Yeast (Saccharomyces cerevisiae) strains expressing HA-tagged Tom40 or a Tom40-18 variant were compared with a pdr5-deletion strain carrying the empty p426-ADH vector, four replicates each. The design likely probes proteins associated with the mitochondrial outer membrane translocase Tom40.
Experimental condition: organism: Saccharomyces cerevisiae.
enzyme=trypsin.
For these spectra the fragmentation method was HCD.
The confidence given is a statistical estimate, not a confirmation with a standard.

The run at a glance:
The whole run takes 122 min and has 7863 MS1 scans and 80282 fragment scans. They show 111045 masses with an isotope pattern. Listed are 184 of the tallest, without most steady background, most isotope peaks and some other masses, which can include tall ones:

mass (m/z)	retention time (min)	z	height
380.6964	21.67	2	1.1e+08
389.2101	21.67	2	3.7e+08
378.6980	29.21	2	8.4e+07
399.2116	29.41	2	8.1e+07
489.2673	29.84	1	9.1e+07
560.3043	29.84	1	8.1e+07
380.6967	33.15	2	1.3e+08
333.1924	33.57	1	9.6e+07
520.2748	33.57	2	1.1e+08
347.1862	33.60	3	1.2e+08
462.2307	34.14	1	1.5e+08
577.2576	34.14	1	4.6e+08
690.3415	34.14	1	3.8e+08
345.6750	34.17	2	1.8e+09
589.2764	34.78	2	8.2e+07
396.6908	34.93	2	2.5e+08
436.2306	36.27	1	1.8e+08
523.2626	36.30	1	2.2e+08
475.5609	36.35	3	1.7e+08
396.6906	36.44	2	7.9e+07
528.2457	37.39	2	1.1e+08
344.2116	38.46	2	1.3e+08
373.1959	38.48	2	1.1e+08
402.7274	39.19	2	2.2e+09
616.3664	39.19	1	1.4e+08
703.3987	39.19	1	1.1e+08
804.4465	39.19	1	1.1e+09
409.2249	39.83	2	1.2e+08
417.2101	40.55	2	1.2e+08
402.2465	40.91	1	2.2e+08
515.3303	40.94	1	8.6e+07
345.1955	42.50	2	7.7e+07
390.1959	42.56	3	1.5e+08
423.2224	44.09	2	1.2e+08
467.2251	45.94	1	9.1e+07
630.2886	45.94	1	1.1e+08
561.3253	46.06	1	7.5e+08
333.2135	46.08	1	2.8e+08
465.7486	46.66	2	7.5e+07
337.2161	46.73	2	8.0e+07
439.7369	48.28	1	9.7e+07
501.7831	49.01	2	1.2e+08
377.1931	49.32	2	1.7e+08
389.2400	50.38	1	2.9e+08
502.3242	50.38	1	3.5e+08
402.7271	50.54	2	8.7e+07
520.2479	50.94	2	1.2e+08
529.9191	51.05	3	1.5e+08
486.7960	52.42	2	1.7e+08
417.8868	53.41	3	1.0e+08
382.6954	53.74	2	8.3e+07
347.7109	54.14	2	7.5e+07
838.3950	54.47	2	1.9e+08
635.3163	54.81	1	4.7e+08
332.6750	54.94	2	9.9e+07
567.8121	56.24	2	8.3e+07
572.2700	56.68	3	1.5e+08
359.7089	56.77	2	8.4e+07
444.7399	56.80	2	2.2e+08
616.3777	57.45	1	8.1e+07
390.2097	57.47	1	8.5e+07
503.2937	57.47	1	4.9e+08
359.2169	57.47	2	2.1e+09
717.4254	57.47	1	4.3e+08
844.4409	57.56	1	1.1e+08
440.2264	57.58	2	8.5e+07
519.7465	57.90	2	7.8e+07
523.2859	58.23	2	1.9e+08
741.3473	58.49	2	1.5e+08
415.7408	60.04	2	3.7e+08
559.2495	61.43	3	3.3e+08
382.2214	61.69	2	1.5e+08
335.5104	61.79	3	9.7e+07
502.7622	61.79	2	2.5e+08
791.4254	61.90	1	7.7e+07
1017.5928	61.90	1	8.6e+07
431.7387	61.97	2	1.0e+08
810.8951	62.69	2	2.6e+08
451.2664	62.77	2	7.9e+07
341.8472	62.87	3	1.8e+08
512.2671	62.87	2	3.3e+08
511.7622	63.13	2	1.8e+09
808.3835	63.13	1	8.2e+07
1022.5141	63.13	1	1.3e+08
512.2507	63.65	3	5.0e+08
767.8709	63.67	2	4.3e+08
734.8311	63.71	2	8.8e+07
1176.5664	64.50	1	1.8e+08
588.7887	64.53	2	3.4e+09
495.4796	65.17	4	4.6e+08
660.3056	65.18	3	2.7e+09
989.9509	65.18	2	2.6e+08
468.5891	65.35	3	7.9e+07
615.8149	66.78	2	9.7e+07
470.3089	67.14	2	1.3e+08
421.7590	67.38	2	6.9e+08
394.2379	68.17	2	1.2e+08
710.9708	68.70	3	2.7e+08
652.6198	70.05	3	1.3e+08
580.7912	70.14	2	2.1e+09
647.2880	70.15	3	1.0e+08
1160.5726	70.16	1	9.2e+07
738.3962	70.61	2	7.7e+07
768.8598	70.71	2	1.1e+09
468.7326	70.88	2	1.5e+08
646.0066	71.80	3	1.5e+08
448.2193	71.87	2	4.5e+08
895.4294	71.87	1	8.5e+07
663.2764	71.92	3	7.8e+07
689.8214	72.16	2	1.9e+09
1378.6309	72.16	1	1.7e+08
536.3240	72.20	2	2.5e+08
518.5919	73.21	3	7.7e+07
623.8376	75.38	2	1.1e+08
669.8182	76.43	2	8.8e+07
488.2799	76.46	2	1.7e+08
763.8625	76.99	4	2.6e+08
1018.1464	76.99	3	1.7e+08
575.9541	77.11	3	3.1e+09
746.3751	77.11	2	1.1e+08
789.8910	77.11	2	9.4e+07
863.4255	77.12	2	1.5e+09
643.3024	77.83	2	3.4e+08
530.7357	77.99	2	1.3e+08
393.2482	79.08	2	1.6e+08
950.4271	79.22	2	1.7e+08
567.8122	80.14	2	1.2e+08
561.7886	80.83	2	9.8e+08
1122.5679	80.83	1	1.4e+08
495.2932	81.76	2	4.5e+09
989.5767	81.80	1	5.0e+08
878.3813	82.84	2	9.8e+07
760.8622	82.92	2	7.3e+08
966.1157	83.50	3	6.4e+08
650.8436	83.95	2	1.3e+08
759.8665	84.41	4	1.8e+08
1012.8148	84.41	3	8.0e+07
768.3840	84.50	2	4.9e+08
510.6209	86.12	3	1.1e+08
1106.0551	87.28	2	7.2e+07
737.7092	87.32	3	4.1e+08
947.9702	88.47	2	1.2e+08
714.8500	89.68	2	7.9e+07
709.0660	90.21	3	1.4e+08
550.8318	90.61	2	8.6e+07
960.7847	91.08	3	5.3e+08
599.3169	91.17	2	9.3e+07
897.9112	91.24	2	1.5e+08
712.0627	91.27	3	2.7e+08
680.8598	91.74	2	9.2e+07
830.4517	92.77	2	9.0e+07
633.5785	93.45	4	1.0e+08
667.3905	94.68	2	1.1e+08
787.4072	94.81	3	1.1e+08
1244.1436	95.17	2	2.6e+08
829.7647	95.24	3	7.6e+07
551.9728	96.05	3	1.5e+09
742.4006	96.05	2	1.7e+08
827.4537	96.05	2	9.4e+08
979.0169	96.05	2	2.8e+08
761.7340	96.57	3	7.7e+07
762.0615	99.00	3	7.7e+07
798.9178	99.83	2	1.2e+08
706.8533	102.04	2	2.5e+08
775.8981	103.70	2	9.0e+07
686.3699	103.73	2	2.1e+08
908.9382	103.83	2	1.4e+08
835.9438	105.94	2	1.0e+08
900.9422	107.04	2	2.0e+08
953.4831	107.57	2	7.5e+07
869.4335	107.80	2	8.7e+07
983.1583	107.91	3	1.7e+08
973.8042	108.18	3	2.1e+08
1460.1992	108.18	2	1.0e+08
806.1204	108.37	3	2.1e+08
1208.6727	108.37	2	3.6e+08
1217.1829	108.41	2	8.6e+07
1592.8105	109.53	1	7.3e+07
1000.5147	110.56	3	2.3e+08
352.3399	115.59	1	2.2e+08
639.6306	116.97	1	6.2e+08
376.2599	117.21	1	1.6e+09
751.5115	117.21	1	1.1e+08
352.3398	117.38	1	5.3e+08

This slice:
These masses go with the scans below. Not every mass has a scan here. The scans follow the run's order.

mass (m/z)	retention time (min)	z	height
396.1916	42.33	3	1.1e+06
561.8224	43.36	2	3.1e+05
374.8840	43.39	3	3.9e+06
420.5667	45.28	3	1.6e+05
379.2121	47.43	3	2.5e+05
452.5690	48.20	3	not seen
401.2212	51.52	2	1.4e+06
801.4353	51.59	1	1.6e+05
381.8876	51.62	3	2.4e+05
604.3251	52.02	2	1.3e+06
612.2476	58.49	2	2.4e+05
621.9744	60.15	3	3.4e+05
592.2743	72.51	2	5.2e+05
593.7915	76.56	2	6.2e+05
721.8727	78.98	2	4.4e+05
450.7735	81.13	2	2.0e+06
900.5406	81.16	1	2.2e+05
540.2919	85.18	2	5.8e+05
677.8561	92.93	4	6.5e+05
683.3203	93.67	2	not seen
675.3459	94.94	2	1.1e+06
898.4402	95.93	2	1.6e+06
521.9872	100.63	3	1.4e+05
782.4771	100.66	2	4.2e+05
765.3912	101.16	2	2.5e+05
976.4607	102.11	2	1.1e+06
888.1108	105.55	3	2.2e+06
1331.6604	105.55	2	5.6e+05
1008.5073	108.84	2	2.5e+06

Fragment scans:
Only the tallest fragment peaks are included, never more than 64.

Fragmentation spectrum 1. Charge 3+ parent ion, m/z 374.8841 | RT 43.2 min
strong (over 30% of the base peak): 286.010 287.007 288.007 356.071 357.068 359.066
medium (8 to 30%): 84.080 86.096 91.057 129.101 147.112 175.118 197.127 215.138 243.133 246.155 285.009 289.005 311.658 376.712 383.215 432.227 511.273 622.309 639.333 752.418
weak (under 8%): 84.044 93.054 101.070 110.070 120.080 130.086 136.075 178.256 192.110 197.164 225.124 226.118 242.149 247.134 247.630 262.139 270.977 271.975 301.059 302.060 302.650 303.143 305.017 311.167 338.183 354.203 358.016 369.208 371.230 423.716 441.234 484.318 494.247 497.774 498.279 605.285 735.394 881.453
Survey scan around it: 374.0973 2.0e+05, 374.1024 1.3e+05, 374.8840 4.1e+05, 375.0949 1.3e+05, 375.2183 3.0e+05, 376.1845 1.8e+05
Fragment assignments:
639.33: y5
84.08: immonium K-NH3
383.22: y3
511.27: y4
175.12: y1
246.16: y2
752.42: y6
86.10: immonium L/I
622.31: y5-NH3
376.71: y6++
432.23: y7-H2O++
311.66: y5-NH3++
110.07: immonium H
881.45: y7
498.28: y8++ iso1
192.11: y3++
735.39: y6-NH3
84.04: immonium E-H2O
494.25: y4-NH3
101.07: immonium Q
497.77: y8++
354.20: b3-NH3
441.23: y7++
369.21: precursor-NH3+++
484.32: b4
247.63: y4-NH3++
371.23: b3
Best match: KLEIQQHAR
Assignment confidence: confident
Not ruled out: none

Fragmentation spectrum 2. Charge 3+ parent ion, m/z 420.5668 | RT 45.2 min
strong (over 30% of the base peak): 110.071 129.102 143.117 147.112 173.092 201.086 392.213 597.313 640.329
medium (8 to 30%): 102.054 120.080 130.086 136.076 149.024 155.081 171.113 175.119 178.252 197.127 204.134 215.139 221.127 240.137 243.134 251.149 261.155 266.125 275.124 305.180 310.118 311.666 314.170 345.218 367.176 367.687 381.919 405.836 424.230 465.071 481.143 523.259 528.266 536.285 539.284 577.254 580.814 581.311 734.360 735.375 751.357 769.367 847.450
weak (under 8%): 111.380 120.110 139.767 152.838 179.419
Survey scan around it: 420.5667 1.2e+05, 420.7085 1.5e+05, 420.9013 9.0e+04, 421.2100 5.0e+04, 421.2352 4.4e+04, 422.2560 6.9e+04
Fragment assignments:
129.10: y1-H2O
147.11: y1
597.31: y5
143.12: a2
110.07: immonium H
734.36: y6
171.11: b2
581.31: y10++ iso1
580.81: y10++
102.05: immonium E
130.09: y1-NH3
424.23: y7++
367.69: y6++
847.45: y7
536.29: y9-H2O++
314.17: internal-AEI
261.16: y2
Best match: VAEILHHQANK
Assignment confidence: confident
Not ruled out: none
Apparently also in the isolation window: AETFSGTK, 2+, precursor 420.71. Ions: b2 201.09, y3 305.18, y4 392.21, y5 539.28, y6 640.33, y7 769.37

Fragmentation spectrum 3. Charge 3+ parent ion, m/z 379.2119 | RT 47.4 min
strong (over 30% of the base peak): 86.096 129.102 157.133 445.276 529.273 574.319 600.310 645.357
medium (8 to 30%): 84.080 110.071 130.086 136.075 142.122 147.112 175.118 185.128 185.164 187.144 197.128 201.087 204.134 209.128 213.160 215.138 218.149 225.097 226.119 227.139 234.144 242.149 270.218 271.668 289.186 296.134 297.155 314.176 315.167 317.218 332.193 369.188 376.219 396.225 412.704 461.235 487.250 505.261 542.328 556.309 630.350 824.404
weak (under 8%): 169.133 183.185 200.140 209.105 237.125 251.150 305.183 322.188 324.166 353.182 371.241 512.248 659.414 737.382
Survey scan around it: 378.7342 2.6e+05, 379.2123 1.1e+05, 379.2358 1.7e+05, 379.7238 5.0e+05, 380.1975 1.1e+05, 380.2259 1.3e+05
Fragment assignments:
86.10: immonium L/I
529.27: y4
600.31: y5
185.16: a2
175.12: y1
297.16: internal-APQ
412.70: y7++
369.19: y6++
110.07: immonium H
824.40: y7
296.13: internal-SHA
213.16: b2
324.17: internal-VSH
512.25: y4-NH3
Best match: VLVSHAPQER
Assignment confidence: probable
Not ruled out: none

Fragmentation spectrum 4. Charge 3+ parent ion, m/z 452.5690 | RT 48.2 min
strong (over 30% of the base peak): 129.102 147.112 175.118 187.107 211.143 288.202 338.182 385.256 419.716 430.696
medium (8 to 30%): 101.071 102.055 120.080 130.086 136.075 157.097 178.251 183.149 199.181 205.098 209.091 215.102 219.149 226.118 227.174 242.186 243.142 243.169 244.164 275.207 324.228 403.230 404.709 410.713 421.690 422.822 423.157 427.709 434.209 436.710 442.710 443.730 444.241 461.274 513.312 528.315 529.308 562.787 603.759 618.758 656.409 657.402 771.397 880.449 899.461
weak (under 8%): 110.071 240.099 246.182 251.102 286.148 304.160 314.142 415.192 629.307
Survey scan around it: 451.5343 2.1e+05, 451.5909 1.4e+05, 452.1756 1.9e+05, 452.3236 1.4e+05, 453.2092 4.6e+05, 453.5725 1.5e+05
Fragment assignments:
187.11: a2
175.12: y1
385.26: y3
288.20: y2
899.46: y7
771.40: y6
215.10: b2
562.79: y9-NH3++
513.31: y4
102.06: immonium E
101.07: immonium Q
Best match: DVNKQEEQPLR
Assignment confidence: confident
Not ruled out: none

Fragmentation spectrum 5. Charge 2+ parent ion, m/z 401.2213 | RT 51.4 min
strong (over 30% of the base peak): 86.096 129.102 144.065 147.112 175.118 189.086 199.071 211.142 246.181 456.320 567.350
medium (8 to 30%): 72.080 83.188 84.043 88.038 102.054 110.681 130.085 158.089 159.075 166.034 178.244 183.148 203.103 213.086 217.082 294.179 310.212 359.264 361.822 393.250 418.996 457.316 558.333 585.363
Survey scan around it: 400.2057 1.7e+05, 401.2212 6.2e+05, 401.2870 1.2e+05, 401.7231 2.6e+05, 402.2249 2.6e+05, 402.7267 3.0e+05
Fragment assignments:
456.32: y4
189.09: a2
246.18: y2
199.07: b2-H2O
147.11: y1
567.35: y5-H2O
129.10: y1-H2O
86.10: immonium L/I
211.14: internal-PI
183.15: internal-PI-CO
217.08: b2
310.21: internal-PIV
130.09: y1-NH3
102.05: immonium E
585.36: y5
84.04: immonium E-H2O
359.26: y3
88.04: a1
72.08: immonium V
Best match: DTEPIVK
Assignment confidence: confident
Not ruled out: none

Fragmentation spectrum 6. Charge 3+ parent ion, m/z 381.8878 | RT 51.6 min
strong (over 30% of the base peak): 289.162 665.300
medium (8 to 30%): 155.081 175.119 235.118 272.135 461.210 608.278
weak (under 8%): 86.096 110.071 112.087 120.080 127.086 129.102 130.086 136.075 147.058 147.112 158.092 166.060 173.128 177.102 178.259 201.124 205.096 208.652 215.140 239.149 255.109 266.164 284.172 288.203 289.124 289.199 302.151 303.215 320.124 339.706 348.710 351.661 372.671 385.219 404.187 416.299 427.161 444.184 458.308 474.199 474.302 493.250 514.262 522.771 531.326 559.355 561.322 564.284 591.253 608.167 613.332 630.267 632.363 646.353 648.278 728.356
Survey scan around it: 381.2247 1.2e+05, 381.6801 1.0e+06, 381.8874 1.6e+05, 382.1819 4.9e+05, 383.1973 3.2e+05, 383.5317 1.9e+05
Fragment assignments:
120.08: b2-NH3++
129.10: y1-H2O
86.10: immonium L/I
385.22: b3
416.30: y3
147.11: y1
728.36: b6
208.65: y3++
303.22: y2
613.33: b5
266.16: y4++
239.15: b2-NH3
531.33: y4
130.09: y1-NH3
646.35: y5
112.09: immonium R-NH3
Best match: VRELDDIRK
Assignment confidence: probable
Not ruled out: none

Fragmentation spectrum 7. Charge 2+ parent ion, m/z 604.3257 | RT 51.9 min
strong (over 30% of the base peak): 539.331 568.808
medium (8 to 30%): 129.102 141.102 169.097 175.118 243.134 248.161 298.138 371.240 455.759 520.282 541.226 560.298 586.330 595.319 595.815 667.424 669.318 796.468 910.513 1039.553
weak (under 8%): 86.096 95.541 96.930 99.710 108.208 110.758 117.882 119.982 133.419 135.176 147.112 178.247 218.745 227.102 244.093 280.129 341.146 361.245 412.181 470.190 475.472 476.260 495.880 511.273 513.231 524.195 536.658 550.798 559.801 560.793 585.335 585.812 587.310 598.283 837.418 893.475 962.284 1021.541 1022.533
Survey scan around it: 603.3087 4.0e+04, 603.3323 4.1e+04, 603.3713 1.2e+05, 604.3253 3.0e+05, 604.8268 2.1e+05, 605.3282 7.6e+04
Fragment assignments:
539.33: y5
568.81: y10++
595.82: precursor-NH3++
667.42: y6
595.32: precursor-H2O++
1039.55: y9
910.51: y8
541.23: b5
520.28: y9++
669.32: b6
175.12: y1
455.76: y8++
796.47: y7
169.10: b2
560.30: y10-NH3++
141.10: a2
371.24: y3
298.14: b3
598.28: internal-PENEK
511.27: y9-H2O++
244.09: internal-EN
341.15: internal-PEN
412.18: b4
470.19: internal-PENE
1022.53: y9-NH3
280.13: b3-H2O
559.80: y10-H2O++
1021.54: y9-H2O
227.10: internal-PE
837.42: b8
513.23: a5
893.48: y8-NH3
524.20: b5-NH3
Best match: APENEKPAPVR
Assignment confidence: confident
Not ruled out: none

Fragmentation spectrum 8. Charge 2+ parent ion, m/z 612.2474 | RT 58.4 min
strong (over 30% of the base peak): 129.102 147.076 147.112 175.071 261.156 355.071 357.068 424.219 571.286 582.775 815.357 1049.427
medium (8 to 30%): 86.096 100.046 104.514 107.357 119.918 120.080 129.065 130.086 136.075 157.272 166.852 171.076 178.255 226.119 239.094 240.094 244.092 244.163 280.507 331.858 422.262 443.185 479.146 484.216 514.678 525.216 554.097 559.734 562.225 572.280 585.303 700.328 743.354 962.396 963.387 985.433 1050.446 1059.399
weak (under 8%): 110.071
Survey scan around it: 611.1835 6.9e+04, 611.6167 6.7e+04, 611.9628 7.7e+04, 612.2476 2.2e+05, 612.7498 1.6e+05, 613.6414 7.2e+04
Fragment assignments:
815.36: y6
129.10: y1-H2O
261.16: y2
147.08: a2
147.11: y1
1049.43: y8
175.07: b2
571.29: y4
424.22: y3
962.40: y7
700.33: y5
525.22: y8++
244.09: b3-H2O
136.08: immonium Y
120.08: immonium F
559.73: y9-H2O++
479.15: internal-SM(ox)DE
130.09: y1-NH3
Best match: SSSM(ox)DEFYNK
Assignment confidence: confident
Not ruled out: none

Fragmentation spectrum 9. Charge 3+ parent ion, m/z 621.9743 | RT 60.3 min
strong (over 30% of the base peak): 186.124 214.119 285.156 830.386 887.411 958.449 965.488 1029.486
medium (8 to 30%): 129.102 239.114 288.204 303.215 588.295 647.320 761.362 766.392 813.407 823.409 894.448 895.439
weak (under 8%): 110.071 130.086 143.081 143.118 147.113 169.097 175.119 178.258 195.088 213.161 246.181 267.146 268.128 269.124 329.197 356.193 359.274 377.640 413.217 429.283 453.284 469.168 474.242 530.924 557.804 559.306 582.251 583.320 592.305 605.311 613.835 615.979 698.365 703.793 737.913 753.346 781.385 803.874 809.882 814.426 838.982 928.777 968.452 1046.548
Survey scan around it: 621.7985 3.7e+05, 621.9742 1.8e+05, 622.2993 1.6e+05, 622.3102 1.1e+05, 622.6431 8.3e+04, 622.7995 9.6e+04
Fragment assignments:
239.11: b2
813.41: y14++
129.10: y1-H2O
588.30: y15+++
147.11: y1
592.31: y10++
703.79: b12++
582.25: b5
1046.55: y9
615.98: precursor-H2O+++
110.07: immonium H
469.17: b4
246.18: y2
130.09: y1-NH3
Best match: THDDIVHDDDKDVLVK
Assignment confidence: probable
Not ruled out: none

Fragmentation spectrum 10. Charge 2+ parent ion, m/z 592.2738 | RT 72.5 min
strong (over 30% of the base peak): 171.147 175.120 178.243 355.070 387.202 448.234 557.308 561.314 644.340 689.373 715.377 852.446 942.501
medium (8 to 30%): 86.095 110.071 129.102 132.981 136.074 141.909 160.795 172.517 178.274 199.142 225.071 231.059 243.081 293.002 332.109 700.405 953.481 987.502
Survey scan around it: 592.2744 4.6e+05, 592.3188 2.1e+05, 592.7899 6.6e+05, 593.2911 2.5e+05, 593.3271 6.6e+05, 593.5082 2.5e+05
Fragment assignments:
689.37: y5
561.31: y4
448.23: y3
175.12: y1
852.45: y6
953.48: y7
231.06: b2
332.11: b3
136.07: immonium Y
86.10: immonium L/I
Best match: DDTYQLC[+71.0371]VR
Assignment confidence: probable
Not ruled out: none

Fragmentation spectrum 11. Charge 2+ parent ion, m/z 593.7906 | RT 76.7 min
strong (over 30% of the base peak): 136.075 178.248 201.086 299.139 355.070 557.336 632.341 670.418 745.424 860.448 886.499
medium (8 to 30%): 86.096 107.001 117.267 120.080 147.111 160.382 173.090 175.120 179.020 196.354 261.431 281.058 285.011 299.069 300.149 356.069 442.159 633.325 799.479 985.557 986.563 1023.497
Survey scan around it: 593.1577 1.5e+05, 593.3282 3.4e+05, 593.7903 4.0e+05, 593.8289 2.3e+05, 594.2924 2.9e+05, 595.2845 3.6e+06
Fragment assignments:
860.45: y7
136.08: immonium Y
299.14: a2
632.34: y5
745.42: y6
442.16: b3
1023.50: y8
175.12: y1
86.10: immonium L/I
Best match: YYDLSIQER
Assignment confidence: confident
Not ruled out: none

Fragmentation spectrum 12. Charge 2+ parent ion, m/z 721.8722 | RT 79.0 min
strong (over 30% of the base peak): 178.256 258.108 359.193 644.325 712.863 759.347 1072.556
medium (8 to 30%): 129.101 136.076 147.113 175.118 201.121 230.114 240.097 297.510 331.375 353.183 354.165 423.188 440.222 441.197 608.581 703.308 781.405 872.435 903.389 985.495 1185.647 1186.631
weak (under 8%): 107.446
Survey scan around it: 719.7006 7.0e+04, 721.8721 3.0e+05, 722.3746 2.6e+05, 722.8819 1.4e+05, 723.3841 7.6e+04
Fragment assignments:
644.33: y6
1072.56: y10
759.35: y7
359.19: y3
258.11: b2
712.86: precursor-H2O++
872.44: y8
240.10: b2-H2O
354.17: b3-NH3
781.41: b7-H2O
1185.65: y11
441.20: b4-NH3
129.10: y1-H2O
230.11: a2
353.18: b3-H2O
147.11: y1
Best match: QEISLIDPSTPDK
Assignment confidence: confident
Not ruled out: none

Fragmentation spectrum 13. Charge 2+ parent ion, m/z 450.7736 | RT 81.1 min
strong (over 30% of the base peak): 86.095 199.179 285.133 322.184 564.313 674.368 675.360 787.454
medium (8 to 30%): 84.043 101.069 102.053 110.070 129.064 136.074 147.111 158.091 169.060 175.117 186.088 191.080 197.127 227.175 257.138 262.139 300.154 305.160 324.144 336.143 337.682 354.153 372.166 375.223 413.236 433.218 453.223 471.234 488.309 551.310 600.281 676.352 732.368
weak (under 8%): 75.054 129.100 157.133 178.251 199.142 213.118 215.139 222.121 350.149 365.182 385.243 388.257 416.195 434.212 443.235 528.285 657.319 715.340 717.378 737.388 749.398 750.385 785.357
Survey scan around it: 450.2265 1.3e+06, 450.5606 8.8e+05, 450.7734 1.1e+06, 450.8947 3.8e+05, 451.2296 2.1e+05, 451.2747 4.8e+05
Fragment assignments:
674.37: y6
86.10: immonium L/I
199.18: a2
787.45: y7
102.05: immonium E
300.15: internal-LGE
375.22: y3
262.14: y2
84.04: immonium E-H2O
227.18: b2
488.31: y4
413.24: b4
147.11: y1
129.10: y1-H2O
385.24: a4
Best match: ILGEILDK
Assignment confidence: confident
Not ruled out: none
Apparently also in the isolation window: HFSVEGQLEFR, 3+, precursor 450.23. Ions: y1 175.12, b2 285.13, y2 322.18, b3 372.17, b4 471.23, y4 564.31, b7 785.36

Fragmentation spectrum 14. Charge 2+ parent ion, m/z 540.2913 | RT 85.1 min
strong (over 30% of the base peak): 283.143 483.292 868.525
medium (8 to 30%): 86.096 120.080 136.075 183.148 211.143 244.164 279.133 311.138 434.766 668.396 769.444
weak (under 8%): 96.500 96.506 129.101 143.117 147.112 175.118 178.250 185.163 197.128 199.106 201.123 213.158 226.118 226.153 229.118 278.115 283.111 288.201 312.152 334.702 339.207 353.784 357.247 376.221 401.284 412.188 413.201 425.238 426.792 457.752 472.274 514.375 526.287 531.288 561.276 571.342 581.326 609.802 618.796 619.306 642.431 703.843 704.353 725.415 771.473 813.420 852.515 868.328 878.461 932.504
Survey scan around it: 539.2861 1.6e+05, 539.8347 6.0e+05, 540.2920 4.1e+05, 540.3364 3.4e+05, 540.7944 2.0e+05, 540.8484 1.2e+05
Fragment assignments:
283.14: a2
769.44: y7
668.40: y6
136.08: immonium Y
86.10: immonium L/I
120.08: immonium F
311.14: b2
244.16: y2
334.70: y6++
932.50: y8
376.22: y7-H2O++
312.15: internal-PVD
425.24: internal-PVDL
412.19: b3
129.10: y1-H2O
357.25: y3
472.27: y4
147.11: y1
531.29: precursor-H2O++
571.34: y5
413.20: internal-TPVD
457.75: y8-H2O++
226.15: y2-H2O
Best match: FYTPVDLPK
Assignment confidence: confident
Not ruled out: none
Apparently also in the isolation window: LPPEQILLR, 2+, precursor 539.83. Ions: y1 175.12, b2 211.14, y2 288.20, y3 401.28, y5 642.43, y6 771.47, y7 868.53

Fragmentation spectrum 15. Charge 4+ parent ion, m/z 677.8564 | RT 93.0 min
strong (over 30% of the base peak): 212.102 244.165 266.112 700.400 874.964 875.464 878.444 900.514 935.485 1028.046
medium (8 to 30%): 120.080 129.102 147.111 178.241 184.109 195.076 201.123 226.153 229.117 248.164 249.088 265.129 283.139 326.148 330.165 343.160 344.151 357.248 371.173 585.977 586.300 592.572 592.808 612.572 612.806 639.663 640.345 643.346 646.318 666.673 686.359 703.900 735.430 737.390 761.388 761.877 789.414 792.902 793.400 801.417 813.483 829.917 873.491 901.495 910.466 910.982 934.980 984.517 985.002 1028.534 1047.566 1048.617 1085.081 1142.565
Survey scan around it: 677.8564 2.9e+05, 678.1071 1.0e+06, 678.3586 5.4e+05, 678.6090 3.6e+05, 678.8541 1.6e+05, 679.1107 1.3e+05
Fragment assignments:
878.44: y14++
1028.05: y17++
935.49: y15++ iso1
229.12: b2
789.41: y20+++
201.12: a2
934.98: y15++
984.52: y16++
761.39: y12++
343.16: b3
120.08: immonium F
147.11: y1
829.92: y13++
129.10: y1-H2O
248.16: y2
Best match: LDNPTLSVLPHDFLRPQQEPYTK
Assignment confidence: probable
Not ruled out: none

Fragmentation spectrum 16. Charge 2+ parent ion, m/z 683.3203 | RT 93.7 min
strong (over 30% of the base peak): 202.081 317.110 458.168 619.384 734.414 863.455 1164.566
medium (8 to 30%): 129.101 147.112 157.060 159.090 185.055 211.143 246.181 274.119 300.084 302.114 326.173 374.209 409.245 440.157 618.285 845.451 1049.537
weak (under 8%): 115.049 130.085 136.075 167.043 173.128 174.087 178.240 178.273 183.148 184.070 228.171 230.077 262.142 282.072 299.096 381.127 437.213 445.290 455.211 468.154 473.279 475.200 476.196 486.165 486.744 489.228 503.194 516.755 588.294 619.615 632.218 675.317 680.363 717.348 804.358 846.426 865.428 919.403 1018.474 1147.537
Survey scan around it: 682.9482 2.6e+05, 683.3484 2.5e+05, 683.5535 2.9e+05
Fragment assignments:
619.38: y5
317.11: b3
863.46: y7
202.08: b2
734.41: y6
1164.57: y9
1049.54: y8
409.25: y3
246.18: y2
159.09: immonium W
300.08: b3-NH3
374.21: internal-PLY
147.11: y1
185.06: b2-NH3
274.12: internal-DW-CO
845.45: y7-H2O
302.11: internal-DW
326.17: internal-DPL
129.10: y1-H2O
211.14: internal-PL
230.08: internal-ND
299.10: b3-H2O
473.28: internal-PLYV
174.09: a2
503.19: b4
130.09: y1-NH3
183.15: internal-PL-CO
516.76: y8-NH3++
228.17: y2-H2O
136.08: immonium Y
1147.54: y9-NH3
846.43: y7-NH3
184.07: b2-H2O
486.17: b4-NH3
Best match: SNDWEDPLYVK
Assignment confidence: confident
Not ruled out: none

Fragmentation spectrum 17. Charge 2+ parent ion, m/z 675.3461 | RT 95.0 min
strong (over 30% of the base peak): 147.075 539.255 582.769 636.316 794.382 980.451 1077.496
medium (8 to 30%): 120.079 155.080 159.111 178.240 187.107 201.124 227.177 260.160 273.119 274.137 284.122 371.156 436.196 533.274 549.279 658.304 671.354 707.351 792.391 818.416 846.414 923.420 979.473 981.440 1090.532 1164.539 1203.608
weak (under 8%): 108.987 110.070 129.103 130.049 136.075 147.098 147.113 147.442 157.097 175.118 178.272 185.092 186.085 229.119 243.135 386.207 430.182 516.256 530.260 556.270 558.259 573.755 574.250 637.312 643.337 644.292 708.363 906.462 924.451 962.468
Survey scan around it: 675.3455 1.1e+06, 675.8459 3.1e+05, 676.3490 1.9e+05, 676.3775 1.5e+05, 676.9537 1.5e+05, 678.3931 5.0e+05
Fragment assignments:
147.08: y1
260.16: y2
1090.53: b9
671.35: b5
818.42: b6
120.08: immonium F
1203.61: b10
962.47: b8
130.05: y1-NH3
558.26: b4
243.14: y2-NH3
Best match: KQDWIFSGQLQ
Assignment confidence: confident
Not ruled out: none

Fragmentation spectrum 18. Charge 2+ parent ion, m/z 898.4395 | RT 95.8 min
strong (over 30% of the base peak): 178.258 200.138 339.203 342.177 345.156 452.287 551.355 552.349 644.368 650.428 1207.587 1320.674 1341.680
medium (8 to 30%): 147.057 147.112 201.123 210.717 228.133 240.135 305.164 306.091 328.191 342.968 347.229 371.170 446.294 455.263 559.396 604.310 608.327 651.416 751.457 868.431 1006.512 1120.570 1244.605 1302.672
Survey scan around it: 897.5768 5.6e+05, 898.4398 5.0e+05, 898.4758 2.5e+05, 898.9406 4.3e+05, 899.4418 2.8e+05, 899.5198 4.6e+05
Fragment assignments:
1207.59: y11
345.16: b3
1320.67: y12
604.31: y5
1006.51: y9
1120.57: y10
1302.67: y12-H2O
147.11: y1
Best match: AVC[+71.0371]MLSNTTSIAEAWK
Assignment confidence: probable
Not ruled out: none

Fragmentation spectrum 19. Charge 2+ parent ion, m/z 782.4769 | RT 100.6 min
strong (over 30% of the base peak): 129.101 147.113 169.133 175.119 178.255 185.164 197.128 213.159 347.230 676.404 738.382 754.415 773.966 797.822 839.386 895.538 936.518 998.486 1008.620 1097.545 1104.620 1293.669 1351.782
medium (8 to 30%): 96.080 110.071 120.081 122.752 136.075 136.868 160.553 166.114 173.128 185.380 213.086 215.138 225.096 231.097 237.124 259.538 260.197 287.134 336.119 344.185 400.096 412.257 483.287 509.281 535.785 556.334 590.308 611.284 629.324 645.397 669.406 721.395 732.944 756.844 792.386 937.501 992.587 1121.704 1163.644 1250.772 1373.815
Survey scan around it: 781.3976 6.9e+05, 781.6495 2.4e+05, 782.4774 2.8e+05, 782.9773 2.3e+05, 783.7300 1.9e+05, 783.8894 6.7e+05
Fragment assignments:
676.40: y12++
1008.62: y9
185.16: a2
895.54: y8
213.16: b2
347.23: y3
147.11: y1
129.10: y1-H2O
1351.78: y12
773.97: precursor-NH3++
1121.70: y10
260.20: y2
344.19: internal-LTE
645.40: y6
732.94: y13++
556.33: b5
110.07: immonium H
Best match: VLTELLLHNAISLK
Assignment confidence: confident
Not ruled out: none

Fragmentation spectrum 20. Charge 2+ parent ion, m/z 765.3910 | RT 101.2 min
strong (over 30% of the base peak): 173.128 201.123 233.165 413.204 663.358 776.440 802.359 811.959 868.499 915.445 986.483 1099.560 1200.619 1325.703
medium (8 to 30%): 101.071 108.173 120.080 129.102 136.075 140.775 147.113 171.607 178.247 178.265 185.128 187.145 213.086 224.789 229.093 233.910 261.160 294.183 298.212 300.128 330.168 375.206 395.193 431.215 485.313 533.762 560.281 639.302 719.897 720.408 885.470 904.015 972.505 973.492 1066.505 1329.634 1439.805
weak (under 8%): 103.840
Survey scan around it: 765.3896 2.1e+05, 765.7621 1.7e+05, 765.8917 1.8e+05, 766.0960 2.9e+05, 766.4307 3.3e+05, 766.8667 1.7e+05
Fragment assignments:
986.48: y8
173.13: a2
201.12: b2
802.36: y6
915.45: y7
413.20: b4-H2O
1200.62: y10
1099.56: y9
330.17: b3
120.08: immonium F
431.22: b4
185.13: internal-IA
147.11: y1
639.30: y5
1329.63: y11
294.18: y2
298.21: internal-IAL
136.08: immonium Y
129.10: y1-H2O
Best match: SLETIALYSEEFK
Assignment confidence: confident
Not ruled out: none

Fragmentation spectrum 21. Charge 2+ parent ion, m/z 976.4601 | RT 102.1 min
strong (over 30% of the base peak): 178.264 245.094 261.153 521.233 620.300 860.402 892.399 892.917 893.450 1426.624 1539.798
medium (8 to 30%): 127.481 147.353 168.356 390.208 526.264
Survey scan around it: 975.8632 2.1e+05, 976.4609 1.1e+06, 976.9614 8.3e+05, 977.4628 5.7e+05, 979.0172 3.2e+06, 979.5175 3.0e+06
Fragment assignments:
892.40: y15++
245.09: internal-PM(ox)
1426.62: y12
620.30: y5
521.23: y4
261.15: y2
860.40: y15-CH4SO++
526.26: b5
Best match: PAPM(ox)ISDDVYNIVMENK
Assignment confidence: probable
Not ruled out: none

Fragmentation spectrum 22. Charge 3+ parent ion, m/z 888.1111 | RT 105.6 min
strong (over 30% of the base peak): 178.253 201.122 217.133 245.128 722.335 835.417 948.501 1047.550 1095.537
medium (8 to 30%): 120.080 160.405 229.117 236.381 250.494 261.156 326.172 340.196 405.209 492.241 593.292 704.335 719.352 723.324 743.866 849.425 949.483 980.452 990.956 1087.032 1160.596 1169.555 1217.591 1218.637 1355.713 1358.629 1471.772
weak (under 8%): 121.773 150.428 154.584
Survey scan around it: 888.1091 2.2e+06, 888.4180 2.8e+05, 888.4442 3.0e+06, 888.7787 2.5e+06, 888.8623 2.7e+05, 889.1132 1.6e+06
Fragment assignments:
217.13: internal-PF-CO
1095.54: y19++
201.12: a2
948.50: y9
245.13: internal-PF
722.34: y7
1047.55: y10
835.42: y8
593.29: y6
1087.03: y19-NH3++
229.12: b2
326.17: b3
1217.59: y21++
261.16: y2
492.24: y5
719.35: internal-PLENQH
120.08: immonium F
405.21: y4
Best match: DLPFPLENQHNFYVLIETSGSNK
Assignment confidence: confident
Not ruled out: none

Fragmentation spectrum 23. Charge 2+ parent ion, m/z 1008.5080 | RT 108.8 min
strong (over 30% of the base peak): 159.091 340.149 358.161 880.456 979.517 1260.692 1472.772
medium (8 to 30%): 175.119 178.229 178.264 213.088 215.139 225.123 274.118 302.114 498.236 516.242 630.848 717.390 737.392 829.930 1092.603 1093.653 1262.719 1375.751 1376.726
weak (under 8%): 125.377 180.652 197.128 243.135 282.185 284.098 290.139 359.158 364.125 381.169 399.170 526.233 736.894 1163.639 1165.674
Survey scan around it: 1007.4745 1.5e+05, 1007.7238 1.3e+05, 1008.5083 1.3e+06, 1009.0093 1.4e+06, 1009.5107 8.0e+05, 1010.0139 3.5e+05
Fragment assignments:
1260.69: y11
1472.77: y13
340.15: b3-H2O
159.09: immonium W
880.46: y7
358.16: b3
979.52: y8
1092.60: y9
225.12: b2-H2O
175.12: y1
274.12: internal-DW-CO
630.85: y11++
302.11: internal-DW
829.93: y14++
215.14: a2
717.39: y6
737.39: y13++ iso1
213.09: internal-PD
1163.64: y10
526.23: b4-H2O
243.14: b2
736.89: y13++
Best match: ELDWPDPALVYNTIVDR
Assignment confidence: confident
Not ruled out: none

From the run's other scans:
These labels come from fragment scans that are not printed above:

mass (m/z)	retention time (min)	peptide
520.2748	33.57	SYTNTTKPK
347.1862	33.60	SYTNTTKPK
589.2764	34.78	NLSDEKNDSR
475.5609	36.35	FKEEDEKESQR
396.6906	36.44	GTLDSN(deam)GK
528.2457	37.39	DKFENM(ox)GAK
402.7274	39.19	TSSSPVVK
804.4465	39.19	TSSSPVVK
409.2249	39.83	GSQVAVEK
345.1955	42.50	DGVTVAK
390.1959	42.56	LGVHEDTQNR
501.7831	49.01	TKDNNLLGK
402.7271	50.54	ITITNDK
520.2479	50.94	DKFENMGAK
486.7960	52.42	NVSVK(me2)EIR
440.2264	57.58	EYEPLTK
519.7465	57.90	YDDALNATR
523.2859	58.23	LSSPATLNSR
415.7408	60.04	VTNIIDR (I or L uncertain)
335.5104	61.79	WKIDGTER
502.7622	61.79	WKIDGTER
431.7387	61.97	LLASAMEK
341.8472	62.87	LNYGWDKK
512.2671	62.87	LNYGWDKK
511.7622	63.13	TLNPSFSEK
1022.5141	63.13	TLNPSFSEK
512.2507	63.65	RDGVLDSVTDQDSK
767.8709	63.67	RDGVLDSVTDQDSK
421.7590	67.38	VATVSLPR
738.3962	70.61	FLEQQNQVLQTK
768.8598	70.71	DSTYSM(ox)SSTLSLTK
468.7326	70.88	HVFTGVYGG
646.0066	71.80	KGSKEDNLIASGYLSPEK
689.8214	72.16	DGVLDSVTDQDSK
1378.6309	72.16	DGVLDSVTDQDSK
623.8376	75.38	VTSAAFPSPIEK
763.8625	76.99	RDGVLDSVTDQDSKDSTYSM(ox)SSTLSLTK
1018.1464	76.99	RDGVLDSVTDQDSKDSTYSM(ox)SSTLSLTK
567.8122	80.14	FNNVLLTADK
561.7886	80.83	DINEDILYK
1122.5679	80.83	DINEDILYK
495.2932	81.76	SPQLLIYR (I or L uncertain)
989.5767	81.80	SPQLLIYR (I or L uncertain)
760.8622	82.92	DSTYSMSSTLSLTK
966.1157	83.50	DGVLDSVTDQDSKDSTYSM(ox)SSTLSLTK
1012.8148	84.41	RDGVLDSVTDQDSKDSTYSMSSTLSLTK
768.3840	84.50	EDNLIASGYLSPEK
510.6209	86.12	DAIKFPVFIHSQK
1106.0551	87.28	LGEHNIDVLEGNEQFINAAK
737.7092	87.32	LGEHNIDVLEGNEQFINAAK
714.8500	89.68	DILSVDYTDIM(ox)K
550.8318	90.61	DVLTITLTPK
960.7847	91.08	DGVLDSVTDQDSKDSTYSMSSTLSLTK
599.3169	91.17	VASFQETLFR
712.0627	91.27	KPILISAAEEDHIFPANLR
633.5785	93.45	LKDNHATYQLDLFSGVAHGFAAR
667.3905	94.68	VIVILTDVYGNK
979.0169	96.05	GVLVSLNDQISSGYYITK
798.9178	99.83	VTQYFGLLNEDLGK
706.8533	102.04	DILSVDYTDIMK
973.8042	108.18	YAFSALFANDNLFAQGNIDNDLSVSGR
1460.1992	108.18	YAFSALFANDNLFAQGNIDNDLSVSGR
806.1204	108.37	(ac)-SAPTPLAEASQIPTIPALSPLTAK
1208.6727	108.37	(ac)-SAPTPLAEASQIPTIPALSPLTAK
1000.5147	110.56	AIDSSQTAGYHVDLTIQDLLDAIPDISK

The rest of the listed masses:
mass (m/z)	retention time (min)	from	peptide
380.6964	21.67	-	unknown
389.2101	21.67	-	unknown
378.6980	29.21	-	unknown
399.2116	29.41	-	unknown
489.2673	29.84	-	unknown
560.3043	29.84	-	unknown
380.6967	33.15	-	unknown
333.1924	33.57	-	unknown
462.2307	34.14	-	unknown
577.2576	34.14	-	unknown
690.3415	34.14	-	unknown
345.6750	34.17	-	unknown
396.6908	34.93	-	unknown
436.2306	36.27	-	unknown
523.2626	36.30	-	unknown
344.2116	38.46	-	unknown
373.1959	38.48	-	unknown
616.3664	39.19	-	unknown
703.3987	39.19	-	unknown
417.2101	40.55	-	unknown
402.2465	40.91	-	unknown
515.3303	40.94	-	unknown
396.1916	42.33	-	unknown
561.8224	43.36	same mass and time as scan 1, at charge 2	KLEIQQHAR
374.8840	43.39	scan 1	KLEIQQHAR
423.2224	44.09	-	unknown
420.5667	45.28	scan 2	VAEILHHQANK
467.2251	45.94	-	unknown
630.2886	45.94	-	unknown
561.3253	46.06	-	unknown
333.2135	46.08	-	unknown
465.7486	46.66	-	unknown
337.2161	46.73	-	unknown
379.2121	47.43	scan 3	VLVSHAPQER
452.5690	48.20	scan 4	DVNKQEEQPLR
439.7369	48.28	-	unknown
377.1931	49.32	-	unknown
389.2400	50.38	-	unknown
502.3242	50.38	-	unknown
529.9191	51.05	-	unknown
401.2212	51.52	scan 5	DTEPIVK
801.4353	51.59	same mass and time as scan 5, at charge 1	DTEPIVK
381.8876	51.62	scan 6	VRELDDIRK
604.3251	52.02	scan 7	APENEKPAPVR
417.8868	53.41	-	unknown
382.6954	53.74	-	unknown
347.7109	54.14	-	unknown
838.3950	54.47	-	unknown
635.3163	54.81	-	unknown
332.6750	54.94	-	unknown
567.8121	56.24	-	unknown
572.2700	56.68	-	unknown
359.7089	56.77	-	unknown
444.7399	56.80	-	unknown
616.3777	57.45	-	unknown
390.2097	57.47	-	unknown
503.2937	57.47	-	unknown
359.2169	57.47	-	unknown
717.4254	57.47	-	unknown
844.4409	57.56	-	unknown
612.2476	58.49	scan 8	SSSM(ox)DEFYNK
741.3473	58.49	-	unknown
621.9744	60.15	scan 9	THDDIVHDDDKDVLVK
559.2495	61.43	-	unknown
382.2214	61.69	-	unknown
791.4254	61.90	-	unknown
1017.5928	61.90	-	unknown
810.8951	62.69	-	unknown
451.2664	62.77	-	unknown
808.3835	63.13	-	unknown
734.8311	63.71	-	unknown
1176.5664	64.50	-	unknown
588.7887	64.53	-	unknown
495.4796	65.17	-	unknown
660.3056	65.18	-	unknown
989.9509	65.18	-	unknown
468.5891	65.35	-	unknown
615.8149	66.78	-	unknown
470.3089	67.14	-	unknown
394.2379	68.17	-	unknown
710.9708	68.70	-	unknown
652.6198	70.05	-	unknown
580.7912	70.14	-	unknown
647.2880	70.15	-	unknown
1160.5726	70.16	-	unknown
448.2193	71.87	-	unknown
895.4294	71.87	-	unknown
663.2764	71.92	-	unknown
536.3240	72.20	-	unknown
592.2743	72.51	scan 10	DDTYQLC[+71.0371]VR
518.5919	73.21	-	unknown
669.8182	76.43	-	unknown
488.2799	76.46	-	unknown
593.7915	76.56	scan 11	YYDLSIQER
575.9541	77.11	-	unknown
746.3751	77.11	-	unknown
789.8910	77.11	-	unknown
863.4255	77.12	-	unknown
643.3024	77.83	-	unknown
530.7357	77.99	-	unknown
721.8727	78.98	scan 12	QEISLIDPSTPDK
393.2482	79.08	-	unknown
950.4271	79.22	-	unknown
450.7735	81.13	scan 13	ILGEILDK
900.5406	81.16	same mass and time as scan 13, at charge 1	ILGEILDK
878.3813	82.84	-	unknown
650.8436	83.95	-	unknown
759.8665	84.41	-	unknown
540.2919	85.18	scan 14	FYTPVDLPK
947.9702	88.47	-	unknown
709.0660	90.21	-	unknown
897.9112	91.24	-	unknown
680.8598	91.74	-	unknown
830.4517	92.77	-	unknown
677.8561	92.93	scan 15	LDNPTLSVLPHDFLRPQQEPYTK
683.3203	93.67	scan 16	SNDWEDPLYVK
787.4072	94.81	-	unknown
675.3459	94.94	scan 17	KQDWIFSGQLQ
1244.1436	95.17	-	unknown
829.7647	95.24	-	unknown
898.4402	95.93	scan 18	AVC[+71.0371]MLSNTTSIAEAWK
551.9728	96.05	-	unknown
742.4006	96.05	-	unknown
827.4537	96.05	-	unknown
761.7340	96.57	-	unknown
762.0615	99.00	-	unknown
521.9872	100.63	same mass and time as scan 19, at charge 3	VLTELLLHNAISLK
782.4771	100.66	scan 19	VLTELLLHNAISLK
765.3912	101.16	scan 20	SLETIALYSEEFK
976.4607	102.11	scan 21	PAPM(ox)ISDDVYNIVMENK
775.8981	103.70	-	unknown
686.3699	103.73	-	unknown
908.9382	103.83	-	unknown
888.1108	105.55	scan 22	DLPFPLENQHNFYVLIETSGSNK
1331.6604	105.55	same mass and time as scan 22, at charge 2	DLPFPLENQHNFYVLIETSGSNK
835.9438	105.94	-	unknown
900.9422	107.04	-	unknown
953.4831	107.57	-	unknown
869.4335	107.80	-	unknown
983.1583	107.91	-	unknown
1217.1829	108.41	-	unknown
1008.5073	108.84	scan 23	ELDWPDPALVYNTIVDR
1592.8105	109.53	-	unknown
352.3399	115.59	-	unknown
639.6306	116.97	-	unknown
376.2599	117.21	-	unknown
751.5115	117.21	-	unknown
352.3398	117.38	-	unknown